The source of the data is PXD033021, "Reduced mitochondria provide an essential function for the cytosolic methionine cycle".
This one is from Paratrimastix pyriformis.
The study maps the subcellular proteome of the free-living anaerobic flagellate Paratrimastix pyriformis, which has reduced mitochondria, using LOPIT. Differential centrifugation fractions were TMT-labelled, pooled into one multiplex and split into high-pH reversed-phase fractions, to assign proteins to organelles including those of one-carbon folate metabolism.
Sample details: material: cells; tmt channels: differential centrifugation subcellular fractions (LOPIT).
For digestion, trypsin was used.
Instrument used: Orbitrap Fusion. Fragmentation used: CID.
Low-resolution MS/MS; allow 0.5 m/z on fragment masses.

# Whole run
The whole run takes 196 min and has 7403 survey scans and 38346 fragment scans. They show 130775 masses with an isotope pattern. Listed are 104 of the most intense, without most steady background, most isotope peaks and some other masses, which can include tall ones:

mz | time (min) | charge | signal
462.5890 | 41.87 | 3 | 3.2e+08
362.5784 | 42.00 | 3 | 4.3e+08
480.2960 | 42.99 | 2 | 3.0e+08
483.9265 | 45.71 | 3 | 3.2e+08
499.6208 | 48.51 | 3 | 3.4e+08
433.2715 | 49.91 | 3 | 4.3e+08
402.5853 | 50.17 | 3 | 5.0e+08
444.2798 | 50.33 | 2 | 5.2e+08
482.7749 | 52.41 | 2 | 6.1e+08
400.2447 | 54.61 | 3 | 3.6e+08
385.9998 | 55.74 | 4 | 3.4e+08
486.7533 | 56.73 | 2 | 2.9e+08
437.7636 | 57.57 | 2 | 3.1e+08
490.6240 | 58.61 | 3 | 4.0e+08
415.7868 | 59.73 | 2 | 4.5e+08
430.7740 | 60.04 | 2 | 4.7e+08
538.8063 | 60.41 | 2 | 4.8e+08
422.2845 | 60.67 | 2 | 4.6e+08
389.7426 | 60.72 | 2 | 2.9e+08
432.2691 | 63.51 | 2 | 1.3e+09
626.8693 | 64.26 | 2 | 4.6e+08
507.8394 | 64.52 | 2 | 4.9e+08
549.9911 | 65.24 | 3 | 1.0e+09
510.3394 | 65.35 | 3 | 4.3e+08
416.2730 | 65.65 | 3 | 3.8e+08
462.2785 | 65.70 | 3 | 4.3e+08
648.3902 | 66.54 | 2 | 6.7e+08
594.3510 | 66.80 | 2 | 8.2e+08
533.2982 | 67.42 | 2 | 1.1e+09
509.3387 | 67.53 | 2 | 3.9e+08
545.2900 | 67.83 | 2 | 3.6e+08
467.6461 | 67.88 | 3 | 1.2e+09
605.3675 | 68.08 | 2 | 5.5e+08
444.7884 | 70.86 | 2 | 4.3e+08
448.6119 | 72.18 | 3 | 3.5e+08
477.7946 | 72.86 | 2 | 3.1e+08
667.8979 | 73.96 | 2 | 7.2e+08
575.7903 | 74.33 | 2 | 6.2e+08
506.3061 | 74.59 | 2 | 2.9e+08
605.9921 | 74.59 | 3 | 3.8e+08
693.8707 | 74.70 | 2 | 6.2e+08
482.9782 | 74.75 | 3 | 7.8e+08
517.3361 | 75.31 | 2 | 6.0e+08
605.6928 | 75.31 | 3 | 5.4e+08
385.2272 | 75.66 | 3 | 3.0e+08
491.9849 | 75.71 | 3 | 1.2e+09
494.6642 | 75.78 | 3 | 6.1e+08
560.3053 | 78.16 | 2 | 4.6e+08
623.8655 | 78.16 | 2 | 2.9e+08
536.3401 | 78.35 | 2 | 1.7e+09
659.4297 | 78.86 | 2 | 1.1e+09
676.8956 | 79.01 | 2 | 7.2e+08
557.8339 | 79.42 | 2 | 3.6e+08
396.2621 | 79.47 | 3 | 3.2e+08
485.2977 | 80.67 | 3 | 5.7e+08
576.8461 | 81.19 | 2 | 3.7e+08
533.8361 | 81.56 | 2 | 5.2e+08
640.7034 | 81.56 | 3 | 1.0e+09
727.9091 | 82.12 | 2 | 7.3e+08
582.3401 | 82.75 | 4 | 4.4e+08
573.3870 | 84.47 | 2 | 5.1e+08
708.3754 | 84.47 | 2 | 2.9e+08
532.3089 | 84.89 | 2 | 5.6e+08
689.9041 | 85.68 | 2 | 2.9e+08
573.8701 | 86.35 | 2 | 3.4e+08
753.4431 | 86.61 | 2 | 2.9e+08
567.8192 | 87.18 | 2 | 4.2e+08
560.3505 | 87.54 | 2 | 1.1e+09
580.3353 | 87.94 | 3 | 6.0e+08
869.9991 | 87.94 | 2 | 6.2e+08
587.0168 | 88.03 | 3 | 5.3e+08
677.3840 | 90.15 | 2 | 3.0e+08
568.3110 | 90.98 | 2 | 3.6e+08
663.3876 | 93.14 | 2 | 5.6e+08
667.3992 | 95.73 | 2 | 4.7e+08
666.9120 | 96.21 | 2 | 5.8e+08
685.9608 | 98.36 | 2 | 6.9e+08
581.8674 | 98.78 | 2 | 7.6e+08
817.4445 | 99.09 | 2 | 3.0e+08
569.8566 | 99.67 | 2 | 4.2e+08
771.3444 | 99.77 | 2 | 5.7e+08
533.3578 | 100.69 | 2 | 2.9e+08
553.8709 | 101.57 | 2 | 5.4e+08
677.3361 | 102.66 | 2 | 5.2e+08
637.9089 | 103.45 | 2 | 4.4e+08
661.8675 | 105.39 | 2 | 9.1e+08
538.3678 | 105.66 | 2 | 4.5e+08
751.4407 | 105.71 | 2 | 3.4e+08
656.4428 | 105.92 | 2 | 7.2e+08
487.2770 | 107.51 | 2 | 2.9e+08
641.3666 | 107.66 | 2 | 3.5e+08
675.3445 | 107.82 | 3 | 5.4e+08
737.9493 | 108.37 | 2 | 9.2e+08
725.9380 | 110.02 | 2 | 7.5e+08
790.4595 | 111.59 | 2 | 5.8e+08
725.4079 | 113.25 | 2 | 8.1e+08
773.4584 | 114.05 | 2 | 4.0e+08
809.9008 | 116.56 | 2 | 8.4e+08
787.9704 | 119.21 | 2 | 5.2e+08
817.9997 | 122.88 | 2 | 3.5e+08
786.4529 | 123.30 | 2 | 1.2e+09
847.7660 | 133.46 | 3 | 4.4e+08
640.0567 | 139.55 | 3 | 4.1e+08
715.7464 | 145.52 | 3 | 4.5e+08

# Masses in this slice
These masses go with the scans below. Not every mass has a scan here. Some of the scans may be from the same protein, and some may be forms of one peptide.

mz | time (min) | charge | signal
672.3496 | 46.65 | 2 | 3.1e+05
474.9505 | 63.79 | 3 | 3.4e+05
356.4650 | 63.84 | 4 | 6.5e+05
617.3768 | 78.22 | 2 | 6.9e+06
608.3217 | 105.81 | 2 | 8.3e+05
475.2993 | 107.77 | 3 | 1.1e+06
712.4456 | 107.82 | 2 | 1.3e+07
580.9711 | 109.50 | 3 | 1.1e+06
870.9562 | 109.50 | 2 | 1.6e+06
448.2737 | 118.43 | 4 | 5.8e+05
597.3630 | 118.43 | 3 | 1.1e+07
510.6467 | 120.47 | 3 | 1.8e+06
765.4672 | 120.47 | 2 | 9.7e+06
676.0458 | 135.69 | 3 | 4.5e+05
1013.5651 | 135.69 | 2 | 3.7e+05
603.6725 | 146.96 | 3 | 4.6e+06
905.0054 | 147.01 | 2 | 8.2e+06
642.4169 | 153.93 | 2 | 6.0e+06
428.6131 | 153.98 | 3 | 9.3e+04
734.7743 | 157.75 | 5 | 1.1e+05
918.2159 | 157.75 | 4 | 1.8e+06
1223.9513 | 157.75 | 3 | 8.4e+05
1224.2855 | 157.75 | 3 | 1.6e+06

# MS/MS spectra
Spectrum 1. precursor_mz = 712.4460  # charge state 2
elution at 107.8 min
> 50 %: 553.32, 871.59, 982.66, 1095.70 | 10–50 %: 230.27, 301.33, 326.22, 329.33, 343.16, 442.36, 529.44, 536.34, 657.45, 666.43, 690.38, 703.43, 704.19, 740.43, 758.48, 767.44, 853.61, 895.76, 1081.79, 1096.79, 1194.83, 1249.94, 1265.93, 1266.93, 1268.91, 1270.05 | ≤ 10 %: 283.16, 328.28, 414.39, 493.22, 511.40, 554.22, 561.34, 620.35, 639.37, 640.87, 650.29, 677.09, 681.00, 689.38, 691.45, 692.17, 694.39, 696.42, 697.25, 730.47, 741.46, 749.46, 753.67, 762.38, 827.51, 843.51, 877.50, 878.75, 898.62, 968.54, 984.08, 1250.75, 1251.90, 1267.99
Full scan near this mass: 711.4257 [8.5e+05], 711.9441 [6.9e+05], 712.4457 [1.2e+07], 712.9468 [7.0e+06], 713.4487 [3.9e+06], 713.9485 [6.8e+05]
Best candidate: [TMT6plex]-VLSQTLPLPAR
Assignment confidence: 99%
Annotation: a1+ (301.33); y3-NH3+ (326.22); b1+ (329.33); y3+ (343.16); a2+ (414.39); b2+ (442.36); b3-H2O+ (511.40); b3+ (529.44); y5-NH3+ (536.34); y5+ (553.32); y5+ iso1 (554.22); b4-H2O+ (639.37); b4+ (657.45); y6+ (666.43); precursor-H2O++ (703.43); a5+ (730.47); b5-H2O+ (740.43); y7-H2O+ (749.46); b5+ (758.48); y7+ (767.44); a6+ (843.51); b6-H2O+ (853.61); b6+ (871.59); y8-H2O+ (877.50); y8+ (895.76); b7+ (968.54); y9+ (982.66); b8+ (1081.79); y10+ (1095.70); y10+ iso1 (1096.79); b10+ (1249.94); b10+ iso1 (1250.75)

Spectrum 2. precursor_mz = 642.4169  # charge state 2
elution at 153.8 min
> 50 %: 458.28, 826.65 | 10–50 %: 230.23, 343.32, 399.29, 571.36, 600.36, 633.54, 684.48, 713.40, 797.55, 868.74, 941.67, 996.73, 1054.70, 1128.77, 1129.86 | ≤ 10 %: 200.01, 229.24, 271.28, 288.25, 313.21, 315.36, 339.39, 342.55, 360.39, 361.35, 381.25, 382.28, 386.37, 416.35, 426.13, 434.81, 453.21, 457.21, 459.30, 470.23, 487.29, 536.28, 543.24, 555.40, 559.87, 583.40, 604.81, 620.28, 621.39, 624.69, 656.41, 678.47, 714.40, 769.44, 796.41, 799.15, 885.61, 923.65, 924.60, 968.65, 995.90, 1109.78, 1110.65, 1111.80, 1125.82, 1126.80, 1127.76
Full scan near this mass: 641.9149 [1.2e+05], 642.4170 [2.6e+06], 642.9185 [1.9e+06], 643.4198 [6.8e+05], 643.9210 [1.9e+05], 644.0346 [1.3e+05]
Best candidate: [TMT6plex]-LDILLAQLR
Assignment confidence: 99%
Annotation: y2-NH3+ (271.28); y2+ (288.25); a1+ (315.36); b1+ (343.32); y3-NH3+ (399.29); y3+ (416.35); b2+ (458.28); b2+ iso1 (459.30); y4-NH3+ (470.23); y4+ (487.29); b3+ (571.36); y5+ (600.36); precursor-H2O++ (633.54); a4+ (656.41); b4+ (684.48); y6+ (713.40); y6+ iso1 (714.40); b5+ (797.55); y7+ (826.65); b6+ (868.74); y8-NH3+ (924.60); y8+ (941.67); b7+ (996.73); b8+ (1109.78); b8+ iso1 (1110.65)

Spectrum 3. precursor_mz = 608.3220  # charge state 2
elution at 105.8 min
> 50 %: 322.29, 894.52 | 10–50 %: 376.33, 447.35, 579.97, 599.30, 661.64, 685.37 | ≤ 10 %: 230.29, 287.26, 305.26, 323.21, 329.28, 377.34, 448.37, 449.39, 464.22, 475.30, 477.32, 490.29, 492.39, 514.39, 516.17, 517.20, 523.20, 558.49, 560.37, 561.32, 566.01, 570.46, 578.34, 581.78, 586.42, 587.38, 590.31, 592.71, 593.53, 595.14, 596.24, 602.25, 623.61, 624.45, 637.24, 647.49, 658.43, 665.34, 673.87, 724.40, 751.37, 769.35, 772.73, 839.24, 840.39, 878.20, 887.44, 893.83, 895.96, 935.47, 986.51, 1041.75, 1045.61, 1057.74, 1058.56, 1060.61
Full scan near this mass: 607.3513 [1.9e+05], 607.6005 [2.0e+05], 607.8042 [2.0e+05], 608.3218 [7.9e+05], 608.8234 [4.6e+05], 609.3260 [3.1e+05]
Best candidate: [TMT6plex]-VYTWDFR
Assignment confidence: 90%
Annotation: y2-NH3+ (305.26); y2+ (322.29); b1+ (329.28); b2+ (492.39); b3+ (593.53); precursor-H2O++ (599.30); y5+ (724.40); y6+ (887.44); b5+ (894.52)

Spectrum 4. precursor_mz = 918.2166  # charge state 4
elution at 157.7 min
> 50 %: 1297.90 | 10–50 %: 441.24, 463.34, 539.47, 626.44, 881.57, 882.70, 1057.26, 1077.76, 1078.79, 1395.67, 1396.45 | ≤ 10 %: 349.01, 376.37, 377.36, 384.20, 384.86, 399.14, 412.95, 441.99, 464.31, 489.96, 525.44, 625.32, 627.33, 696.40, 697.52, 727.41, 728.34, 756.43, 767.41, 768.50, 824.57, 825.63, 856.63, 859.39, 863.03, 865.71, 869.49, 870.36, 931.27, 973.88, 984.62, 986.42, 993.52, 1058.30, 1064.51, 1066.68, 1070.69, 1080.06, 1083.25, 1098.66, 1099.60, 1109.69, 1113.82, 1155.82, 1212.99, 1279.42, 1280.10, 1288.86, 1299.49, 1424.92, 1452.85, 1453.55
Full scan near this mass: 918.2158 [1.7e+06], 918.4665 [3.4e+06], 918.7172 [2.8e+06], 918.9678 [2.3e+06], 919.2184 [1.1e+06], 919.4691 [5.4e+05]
Best candidate: [TMT6plex]-APLGGAAGGPVPGDEPLFLGEDYFEQETYSK[TMT6plex]
Assignment confidence: 90%
Annotation: y1+ (376.37); y1+ iso1 (377.36); b9++ (441.24); y2+ (463.34); y2+ iso1 (464.31); b11++ (539.47); b5+ (625.32); y3+ (626.44); y3+ iso1 (627.33); b6+ (696.40); b6+ iso1 (697.52); y4+ (727.41); y4+ iso1 (728.34); b7+ (767.41); b7+ iso1 (768.50); b8+ (824.57); b8+ iso1 (825.63); y5+ (856.63); y12++ (863.03); b9+ (881.57); b9+ iso1 (882.70); y6+ (984.62); b21++ (1066.68); b11+ (1077.76); b11+ iso1 (1078.79); y22++ (1395.67)

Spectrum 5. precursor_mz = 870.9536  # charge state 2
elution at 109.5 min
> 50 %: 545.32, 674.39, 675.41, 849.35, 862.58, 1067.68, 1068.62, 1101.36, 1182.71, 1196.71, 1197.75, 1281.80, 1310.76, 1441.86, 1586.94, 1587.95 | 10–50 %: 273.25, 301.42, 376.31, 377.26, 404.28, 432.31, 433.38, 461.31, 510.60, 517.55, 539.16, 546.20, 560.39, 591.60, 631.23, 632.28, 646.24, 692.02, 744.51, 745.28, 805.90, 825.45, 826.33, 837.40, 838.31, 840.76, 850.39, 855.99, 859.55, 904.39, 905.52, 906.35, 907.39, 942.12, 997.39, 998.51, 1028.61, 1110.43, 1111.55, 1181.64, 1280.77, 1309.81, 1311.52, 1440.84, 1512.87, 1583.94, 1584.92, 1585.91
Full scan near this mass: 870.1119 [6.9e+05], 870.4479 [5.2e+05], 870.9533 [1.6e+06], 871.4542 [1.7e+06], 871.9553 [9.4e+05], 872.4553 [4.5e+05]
Best candidate: [TMT6plex]-AMLEYC[Carbamidomethyl]LAVTNAR
Assignment confidence: 99%
Annotation: a1+ (273.25); b1+ (301.42); a2+ (404.28); b2+ (432.31); b2+ iso1 (433.38); y4+ (461.31); a3+ (517.55); b3+ (545.32); b3+ iso1 (546.20); y5+ (560.39); y6+ (631.23); b4+ (674.39); y7+ (744.51); b5+ (837.40); y8+ (904.39); b6+ (997.39); y9+ (1067.68); b7+ (1110.43); b7+ iso1 (1111.55); b8+ (1181.64); y10+ (1196.71); b9+ (1280.77); y11+ (1309.81); y12+ (1440.84)

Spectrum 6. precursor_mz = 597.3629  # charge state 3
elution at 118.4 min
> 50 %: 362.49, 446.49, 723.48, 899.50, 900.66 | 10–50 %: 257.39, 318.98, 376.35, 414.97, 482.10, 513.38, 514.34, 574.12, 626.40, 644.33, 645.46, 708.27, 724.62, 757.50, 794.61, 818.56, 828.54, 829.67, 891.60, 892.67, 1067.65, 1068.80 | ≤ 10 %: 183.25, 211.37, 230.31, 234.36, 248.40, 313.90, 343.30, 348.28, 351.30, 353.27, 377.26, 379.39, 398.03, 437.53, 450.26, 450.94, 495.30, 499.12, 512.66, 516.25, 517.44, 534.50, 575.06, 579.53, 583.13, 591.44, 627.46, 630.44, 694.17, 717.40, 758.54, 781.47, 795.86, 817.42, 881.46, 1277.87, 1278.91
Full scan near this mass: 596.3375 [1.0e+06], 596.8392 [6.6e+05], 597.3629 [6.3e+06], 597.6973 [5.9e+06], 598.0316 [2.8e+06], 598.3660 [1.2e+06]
Best candidate: [TMT6plex]-LWDLAAPAPLHK[TMT6plex]
Assignment confidence: 99%
Annotation: y2++ (257.39); y3++ (313.90); b1+ (343.30); y4++ (362.49); y1+ (376.35); y1+ iso1 (377.26); b4++ (379.39); y5++ (398.03); b5++ (414.97); y6++ (446.49); b6++ (450.26); y7++ (482.10); b7++ (499.12); y2+ (513.38); y2+ iso1 (514.34); y8++ (517.44); b8++ (534.50); y9++ (574.12); b9++ (583.13); precursor-H2O+++ (591.44); y3+ or b3-H2O+ (626.40); b3+ (644.33); b3+ iso1 (645.46); b11++ (708.27); y4+ (723.48); b4+ (757.50); b4+ iso1 (758.54); y5+ (794.61); b5+ (828.54); b5+ iso1 (829.67); y6+ (891.60); y6+ iso1 (892.67); b6+ (899.50); b6+ iso1 (900.66); b8+ (1067.65); b10+ (1277.87); b10+ iso1 (1278.91)

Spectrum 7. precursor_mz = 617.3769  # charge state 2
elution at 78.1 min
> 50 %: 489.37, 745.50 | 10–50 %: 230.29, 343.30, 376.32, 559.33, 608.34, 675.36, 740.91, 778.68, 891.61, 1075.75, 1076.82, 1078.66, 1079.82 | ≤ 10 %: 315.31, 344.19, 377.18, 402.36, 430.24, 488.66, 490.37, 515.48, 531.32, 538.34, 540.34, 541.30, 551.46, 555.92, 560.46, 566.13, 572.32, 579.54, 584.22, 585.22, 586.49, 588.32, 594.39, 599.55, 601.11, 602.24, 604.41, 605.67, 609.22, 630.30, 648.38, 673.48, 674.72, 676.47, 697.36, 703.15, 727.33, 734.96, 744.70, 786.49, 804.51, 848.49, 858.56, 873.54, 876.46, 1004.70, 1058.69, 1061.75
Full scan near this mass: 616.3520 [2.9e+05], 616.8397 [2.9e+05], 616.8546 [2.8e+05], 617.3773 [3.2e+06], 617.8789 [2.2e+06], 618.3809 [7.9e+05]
Best candidate: [TMT6plex]-LSEADLK[TMT6plex]
Assignment confidence: 55%
Not ruled out: [TMT6plex]-ISEADIK[TMT6plex] 40%
Annotation under the best match: a1+ (315.31); b1+ (343.30); y1+ (376.32); y1+ iso1 (377.18); b2+ (430.24); y2+ (489.37); y2+ iso1 (490.37); a3+ (531.32); b3+ (559.33); b3+ iso1 (560.46); y3-H2O+ (586.49); y3+ (604.41); precursor-H2O++ (608.34); b4+ (630.30); y4+ (675.36); y4+ iso1 (676.47); b5+ (745.50); y5+ (804.51); b6+ (858.56); y6+ (891.61)

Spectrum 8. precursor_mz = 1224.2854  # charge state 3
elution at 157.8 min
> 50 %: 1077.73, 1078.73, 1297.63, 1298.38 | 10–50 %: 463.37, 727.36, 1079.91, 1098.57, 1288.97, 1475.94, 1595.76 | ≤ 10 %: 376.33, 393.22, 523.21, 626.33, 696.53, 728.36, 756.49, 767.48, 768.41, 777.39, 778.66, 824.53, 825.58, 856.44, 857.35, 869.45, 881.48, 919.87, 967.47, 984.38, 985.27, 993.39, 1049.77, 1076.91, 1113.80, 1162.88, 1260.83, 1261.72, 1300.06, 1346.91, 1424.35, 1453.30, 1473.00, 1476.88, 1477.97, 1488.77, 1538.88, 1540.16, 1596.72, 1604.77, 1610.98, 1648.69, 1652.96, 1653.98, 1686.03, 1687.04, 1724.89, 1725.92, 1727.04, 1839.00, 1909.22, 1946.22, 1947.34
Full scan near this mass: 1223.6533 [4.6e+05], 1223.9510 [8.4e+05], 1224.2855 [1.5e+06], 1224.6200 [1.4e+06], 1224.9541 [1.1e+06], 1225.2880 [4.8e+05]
Relative to scan 4, the neutral mass is about 1.00 Da heavier. The peaks in common include that scan's b8+, b9+, b11+, y1+, y2+, y3+, y4+ and y5+.
Best candidate: [TMT6plex]-APLGGAAGGPVPGDEPLFLGEDYFEQ[Deamidated]ETYSK[TMT6plex]
Assignment confidence: 60%
Annotation: y1+ (376.33); y2+ (463.37); y3+ (626.33); b6+ (696.53); y4+ (727.36); y4+ iso1 (728.36); b7+ (767.48); b8+ (824.53); b8+ iso1 (825.58); y5+ (856.44); y5+ iso1 (857.35); b9+ (881.48); y6-H2O+ (967.47); b11+ (1077.73); b11+ iso1 (1078.73); y16++ (1098.57); y20-H2O++ or y20-NH3++ (1288.97); y20++ (1297.63); b14+ (1346.91); y23++ (1424.35); b27++ (1473.00); b15+ (1475.94); b15+ iso1 (1476.88); b29-H2O++ (1595.76); b29++ (1604.77); b30++ (1648.69); b17+ or y30++ (1686.03); y12+ (1725.92); y12+ iso1 (1727.04); y13+ (1839.00); b19+ (1946.22)

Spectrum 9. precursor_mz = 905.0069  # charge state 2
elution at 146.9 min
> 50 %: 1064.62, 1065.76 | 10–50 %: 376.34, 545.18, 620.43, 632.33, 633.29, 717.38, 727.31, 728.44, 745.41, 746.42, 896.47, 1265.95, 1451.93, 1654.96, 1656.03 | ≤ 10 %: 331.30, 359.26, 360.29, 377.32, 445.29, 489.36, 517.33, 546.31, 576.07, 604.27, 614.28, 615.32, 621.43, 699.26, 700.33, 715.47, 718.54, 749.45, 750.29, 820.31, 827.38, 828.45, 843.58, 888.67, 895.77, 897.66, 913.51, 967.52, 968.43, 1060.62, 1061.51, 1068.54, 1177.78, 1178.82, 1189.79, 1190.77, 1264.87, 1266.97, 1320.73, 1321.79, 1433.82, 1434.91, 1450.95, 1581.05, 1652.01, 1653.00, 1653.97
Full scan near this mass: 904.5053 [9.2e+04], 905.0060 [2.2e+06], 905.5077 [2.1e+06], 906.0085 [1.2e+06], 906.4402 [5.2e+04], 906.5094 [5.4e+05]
Best candidate: [TMT6plex]-EWSIPAFEMIK[TMT6plex]
Assignment confidence: 99%
Annotation: a1+ (331.30); b1+ (359.26); b1+ iso1 (360.29); y1+ (376.34); y1+ iso1 (377.32); y2+ (489.36); a2+ (517.33); b2+ (545.18); b2+ iso1 (546.31); a3+ (604.27); b3-H2O+ (614.28); y3+ (620.43); y3+ iso1 (621.43); b3+ (632.33); b3+ iso1 (633.29); a4+ (717.38); b4-H2O+ (727.31); b4-H2O+ iso1 (728.44); b4+ (745.41); b4+ iso1 (746.42); y4+ (749.45); y4+ iso1 (750.29); b6+ (913.51); y6+ (967.52); b7+ (1060.62); y7+ (1064.62); y8+ (1177.78); b8+ (1189.79); y9+ (1264.87); b9+ (1320.73); y10+ (1450.95)

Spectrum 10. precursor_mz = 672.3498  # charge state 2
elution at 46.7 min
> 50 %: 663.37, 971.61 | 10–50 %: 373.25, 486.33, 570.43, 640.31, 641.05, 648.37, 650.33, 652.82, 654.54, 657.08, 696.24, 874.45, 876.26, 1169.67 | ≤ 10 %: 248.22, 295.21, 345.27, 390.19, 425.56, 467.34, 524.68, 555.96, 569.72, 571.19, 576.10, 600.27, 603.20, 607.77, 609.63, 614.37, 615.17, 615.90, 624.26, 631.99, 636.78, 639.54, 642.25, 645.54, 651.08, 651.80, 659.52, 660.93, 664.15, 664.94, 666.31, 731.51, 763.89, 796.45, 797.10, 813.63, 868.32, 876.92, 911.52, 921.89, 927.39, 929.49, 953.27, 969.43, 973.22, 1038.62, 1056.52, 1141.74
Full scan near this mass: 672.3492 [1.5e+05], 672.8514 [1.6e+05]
Best candidate: [Acetyl]-SSRPPETATSLR
Assignment confidence: 99%
Annotation: a3+ (345.27); b3+ (373.25); y9++ (486.33); y6+ (648.37); precursor-H2O++ (663.37); b6+ (696.24); b8+ (868.32); y8+ (874.45); b9+ (969.43); y9+ (971.61); b10-H2O+ (1038.62); b10+ (1056.52); b11+ (1169.67)

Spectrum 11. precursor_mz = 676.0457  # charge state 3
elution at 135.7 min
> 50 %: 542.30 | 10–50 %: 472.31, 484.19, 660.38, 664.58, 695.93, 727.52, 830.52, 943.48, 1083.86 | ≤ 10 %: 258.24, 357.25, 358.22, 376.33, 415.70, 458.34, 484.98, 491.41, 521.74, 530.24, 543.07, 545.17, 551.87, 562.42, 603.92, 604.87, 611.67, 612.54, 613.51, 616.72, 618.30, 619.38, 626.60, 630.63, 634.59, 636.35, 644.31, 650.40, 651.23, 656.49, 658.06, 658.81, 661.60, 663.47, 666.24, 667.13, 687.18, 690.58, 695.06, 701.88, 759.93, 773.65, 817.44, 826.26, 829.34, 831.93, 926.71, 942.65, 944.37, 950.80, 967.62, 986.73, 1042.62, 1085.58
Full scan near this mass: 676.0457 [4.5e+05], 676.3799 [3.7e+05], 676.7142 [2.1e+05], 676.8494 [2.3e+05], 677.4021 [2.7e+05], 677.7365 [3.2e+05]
Best candidate: [TMT6plex]-EATIEGIPC[Carbamidomethyl]VPSLAALR
Assignment confidence: 99%
Annotation: b7++ (472.31); y10++ (542.30); b4+ (644.31); b10++ (650.40); y7+ (727.52); b6+ (830.52); b7+ (943.48); b7+ iso1 (944.37); y10+ (1083.86)

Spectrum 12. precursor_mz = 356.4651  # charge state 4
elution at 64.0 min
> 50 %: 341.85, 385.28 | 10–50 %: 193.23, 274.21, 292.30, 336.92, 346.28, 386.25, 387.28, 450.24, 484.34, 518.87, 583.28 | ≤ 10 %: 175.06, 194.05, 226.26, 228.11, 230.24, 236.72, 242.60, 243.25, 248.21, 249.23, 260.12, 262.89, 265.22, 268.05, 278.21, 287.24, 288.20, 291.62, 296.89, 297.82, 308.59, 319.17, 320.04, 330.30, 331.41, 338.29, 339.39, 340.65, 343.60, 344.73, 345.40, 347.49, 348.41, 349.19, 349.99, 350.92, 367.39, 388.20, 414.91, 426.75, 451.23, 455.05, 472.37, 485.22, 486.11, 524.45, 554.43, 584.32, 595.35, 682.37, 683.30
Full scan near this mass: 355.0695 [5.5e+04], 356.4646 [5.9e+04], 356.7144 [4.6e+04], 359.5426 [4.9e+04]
Best candidate: [TMT6plex]-DRDIVAHLVR
Assignment confidence: 95%
Annotation: y1+ (175.06); y2+ (274.21); b7+++ (346.28); y3+ (387.28); y3+ iso1 (388.20); b6++ (450.24); b2-NH3+ (484.34); b2-NH3+ iso1 (485.22); b7++ (518.87); y4+ (524.45); y5+ (595.35)

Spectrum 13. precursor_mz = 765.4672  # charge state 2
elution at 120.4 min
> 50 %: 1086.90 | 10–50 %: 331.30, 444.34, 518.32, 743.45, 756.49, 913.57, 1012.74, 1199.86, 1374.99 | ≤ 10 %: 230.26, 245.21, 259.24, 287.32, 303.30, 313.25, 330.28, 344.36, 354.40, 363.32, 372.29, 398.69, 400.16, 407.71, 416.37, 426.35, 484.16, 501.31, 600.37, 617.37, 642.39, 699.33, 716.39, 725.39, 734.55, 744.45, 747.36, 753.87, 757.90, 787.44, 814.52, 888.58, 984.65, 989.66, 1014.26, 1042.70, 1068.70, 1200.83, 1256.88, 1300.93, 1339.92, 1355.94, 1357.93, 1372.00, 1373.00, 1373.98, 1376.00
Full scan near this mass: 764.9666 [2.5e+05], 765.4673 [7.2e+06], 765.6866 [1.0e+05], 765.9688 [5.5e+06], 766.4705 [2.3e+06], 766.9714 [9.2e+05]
Best candidate: [TMT6plex]-TLPTTAVVPFVR
Assignment confidence: 99%
Annotation: a1+ (303.30); b1+ (331.30); a2+ (416.37); b2-H2O+ (426.35); b2+ (444.34); y4-NH3+ (501.31); y4+ (518.32); y5+ (617.37); y6+ (716.39); b5+ (743.45); b5+ iso1 (744.45); precursor-H2O++ (756.49); y7+ (787.44); b6+ (814.52); y8+ (888.58); b7+ (913.57); y9+ (989.66); b8+ (1012.74); y10-H2O+ (1068.70); y10+ (1086.90); y11+ (1199.86); y11+ iso1 (1200.83); b11+ (1355.94)

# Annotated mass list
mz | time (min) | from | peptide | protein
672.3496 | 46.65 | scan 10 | [Acetyl]-SSRPPETATSLR | Kinesin-associated protein 3 (A0ABQ8UZ41)
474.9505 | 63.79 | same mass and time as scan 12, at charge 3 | [TMT6plex]-DRDIVAHLVR | Kinesin-associated protein 3 (A0ABQ8UZ41)
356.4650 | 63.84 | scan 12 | [TMT6plex]-DRDIVAHLVR | Kinesin-associated protein 3 (A0ABQ8UZ41)
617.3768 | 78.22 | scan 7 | [TMT6plex]-LSEADLK[TMT6plex] (I or L uncertain) | Kinesin-associated protein 3 (A0ABQ8UZ41)
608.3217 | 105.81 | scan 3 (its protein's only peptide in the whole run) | [TMT6plex]-VYTWDFR | Uncharacterized protein (A0ABQ8UQ27) (rests on one peptide)
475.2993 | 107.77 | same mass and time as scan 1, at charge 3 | [TMT6plex]-VLSQTLPLPAR | U3 small nucleolar RNA-associated protein 5 (A0ABQ8UPP3)
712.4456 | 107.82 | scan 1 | [TMT6plex]-VLSQTLPLPAR | U3 small nucleolar RNA-associated protein 5 (A0ABQ8UPP3)
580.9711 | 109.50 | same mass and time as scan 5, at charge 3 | [TMT6plex]-AMLEYC[Carbamidomethyl]LAVTNAR | U3 small nucleolar RNA-associated protein 5 (A0ABQ8UPP3)
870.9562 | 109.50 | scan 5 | [TMT6plex]-AMLEYC[Carbamidomethyl]LAVTNAR | U3 small nucleolar RNA-associated protein 5 (A0ABQ8UPP3)
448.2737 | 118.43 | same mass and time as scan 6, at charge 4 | [TMT6plex]-LWDLAAPAPLHK[TMT6plex] | U3 small nucleolar RNA-associated protein 5 (A0ABQ8UPP3)
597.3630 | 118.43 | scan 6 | [TMT6plex]-LWDLAAPAPLHK[TMT6plex] | U3 small nucleolar RNA-associated protein 5 (A0ABQ8UPP3)
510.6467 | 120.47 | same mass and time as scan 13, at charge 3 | [TMT6plex]-TLPTTAVVPFVR | U3 small nucleolar RNA-associated protein 5 (A0ABQ8UPP3)
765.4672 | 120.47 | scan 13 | [TMT6plex]-TLPTTAVVPFVR | U3 small nucleolar RNA-associated protein 5 (A0ABQ8UPP3)
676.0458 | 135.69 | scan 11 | [TMT6plex]-EATIEGIPC[Carbamidomethyl]VPSLAALR | Acyl-CoA synthetase (A0ABQ8UNM6)
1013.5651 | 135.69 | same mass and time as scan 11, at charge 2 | [TMT6plex]-EATIEGIPC[Carbamidomethyl]VPSLAALR | Acyl-CoA synthetase (A0ABQ8UNM6)
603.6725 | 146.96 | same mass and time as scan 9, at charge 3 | [TMT6plex]-EWSIPAFEMIK[TMT6plex] | U3 small nucleolar RNA-associated protein 5 (A0ABQ8UPP3)
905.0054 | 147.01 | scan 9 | [TMT6plex]-EWSIPAFEMIK[TMT6plex] | U3 small nucleolar RNA-associated protein 5 (A0ABQ8UPP3)
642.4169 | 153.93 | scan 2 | [TMT6plex]-LDILLAQLR | U3 small nucleolar RNA-associated protein 5 (A0ABQ8UPP3)
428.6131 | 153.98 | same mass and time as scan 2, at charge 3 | [TMT6plex]-LDILLAQLR | U3 small nucleolar RNA-associated protein 5 (A0ABQ8UPP3)
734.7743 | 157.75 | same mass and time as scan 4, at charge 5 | [TMT6plex]-APLGGAAGGPVPGDEPLFLGEDYFEQETYSK[TMT6plex] | Kinesin-associated protein 3 (A0ABQ8UZ41)
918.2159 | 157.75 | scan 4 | [TMT6plex]-APLGGAAGGPVPGDEPLFLGEDYFEQETYSK[TMT6plex] | Kinesin-associated protein 3 (A0ABQ8UZ41)
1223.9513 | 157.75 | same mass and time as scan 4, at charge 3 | [TMT6plex]-APLGGAAGGPVPGDEPLFLGEDYFEQETYSK[TMT6plex] | Kinesin-associated protein 3 (A0ABQ8UZ41)
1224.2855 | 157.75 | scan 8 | [TMT6plex]-APLGGAAGGPVPGDEPLFLGEDYFEQ[Deamidated]ETYSK[TMT6plex] (uncertain) | Kinesin-associated protein 3 (A0ABQ8UZ41), if the peptide is right

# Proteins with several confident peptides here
- Scans 1, 2, 5, 6, 9 and 13: 6 peptides of U3 small nucleolar RNA-associated protein 5 (PAPYR_4432, A0ABQ8UPP3). These scans cover residues 127-137, 191-202, 402-412, 479-491, 499-510 and 575-583 of its 883 residues.
- Scans 4, 7, 10 and 12: 4 peptides of Kinesin-associated protein 3 (PAPYR_283, A0ABQ8UZ41). These scans cover residues 2-13, 558-595 and 1117-1126 of its 1689 residues. Scan 8 may belong here too.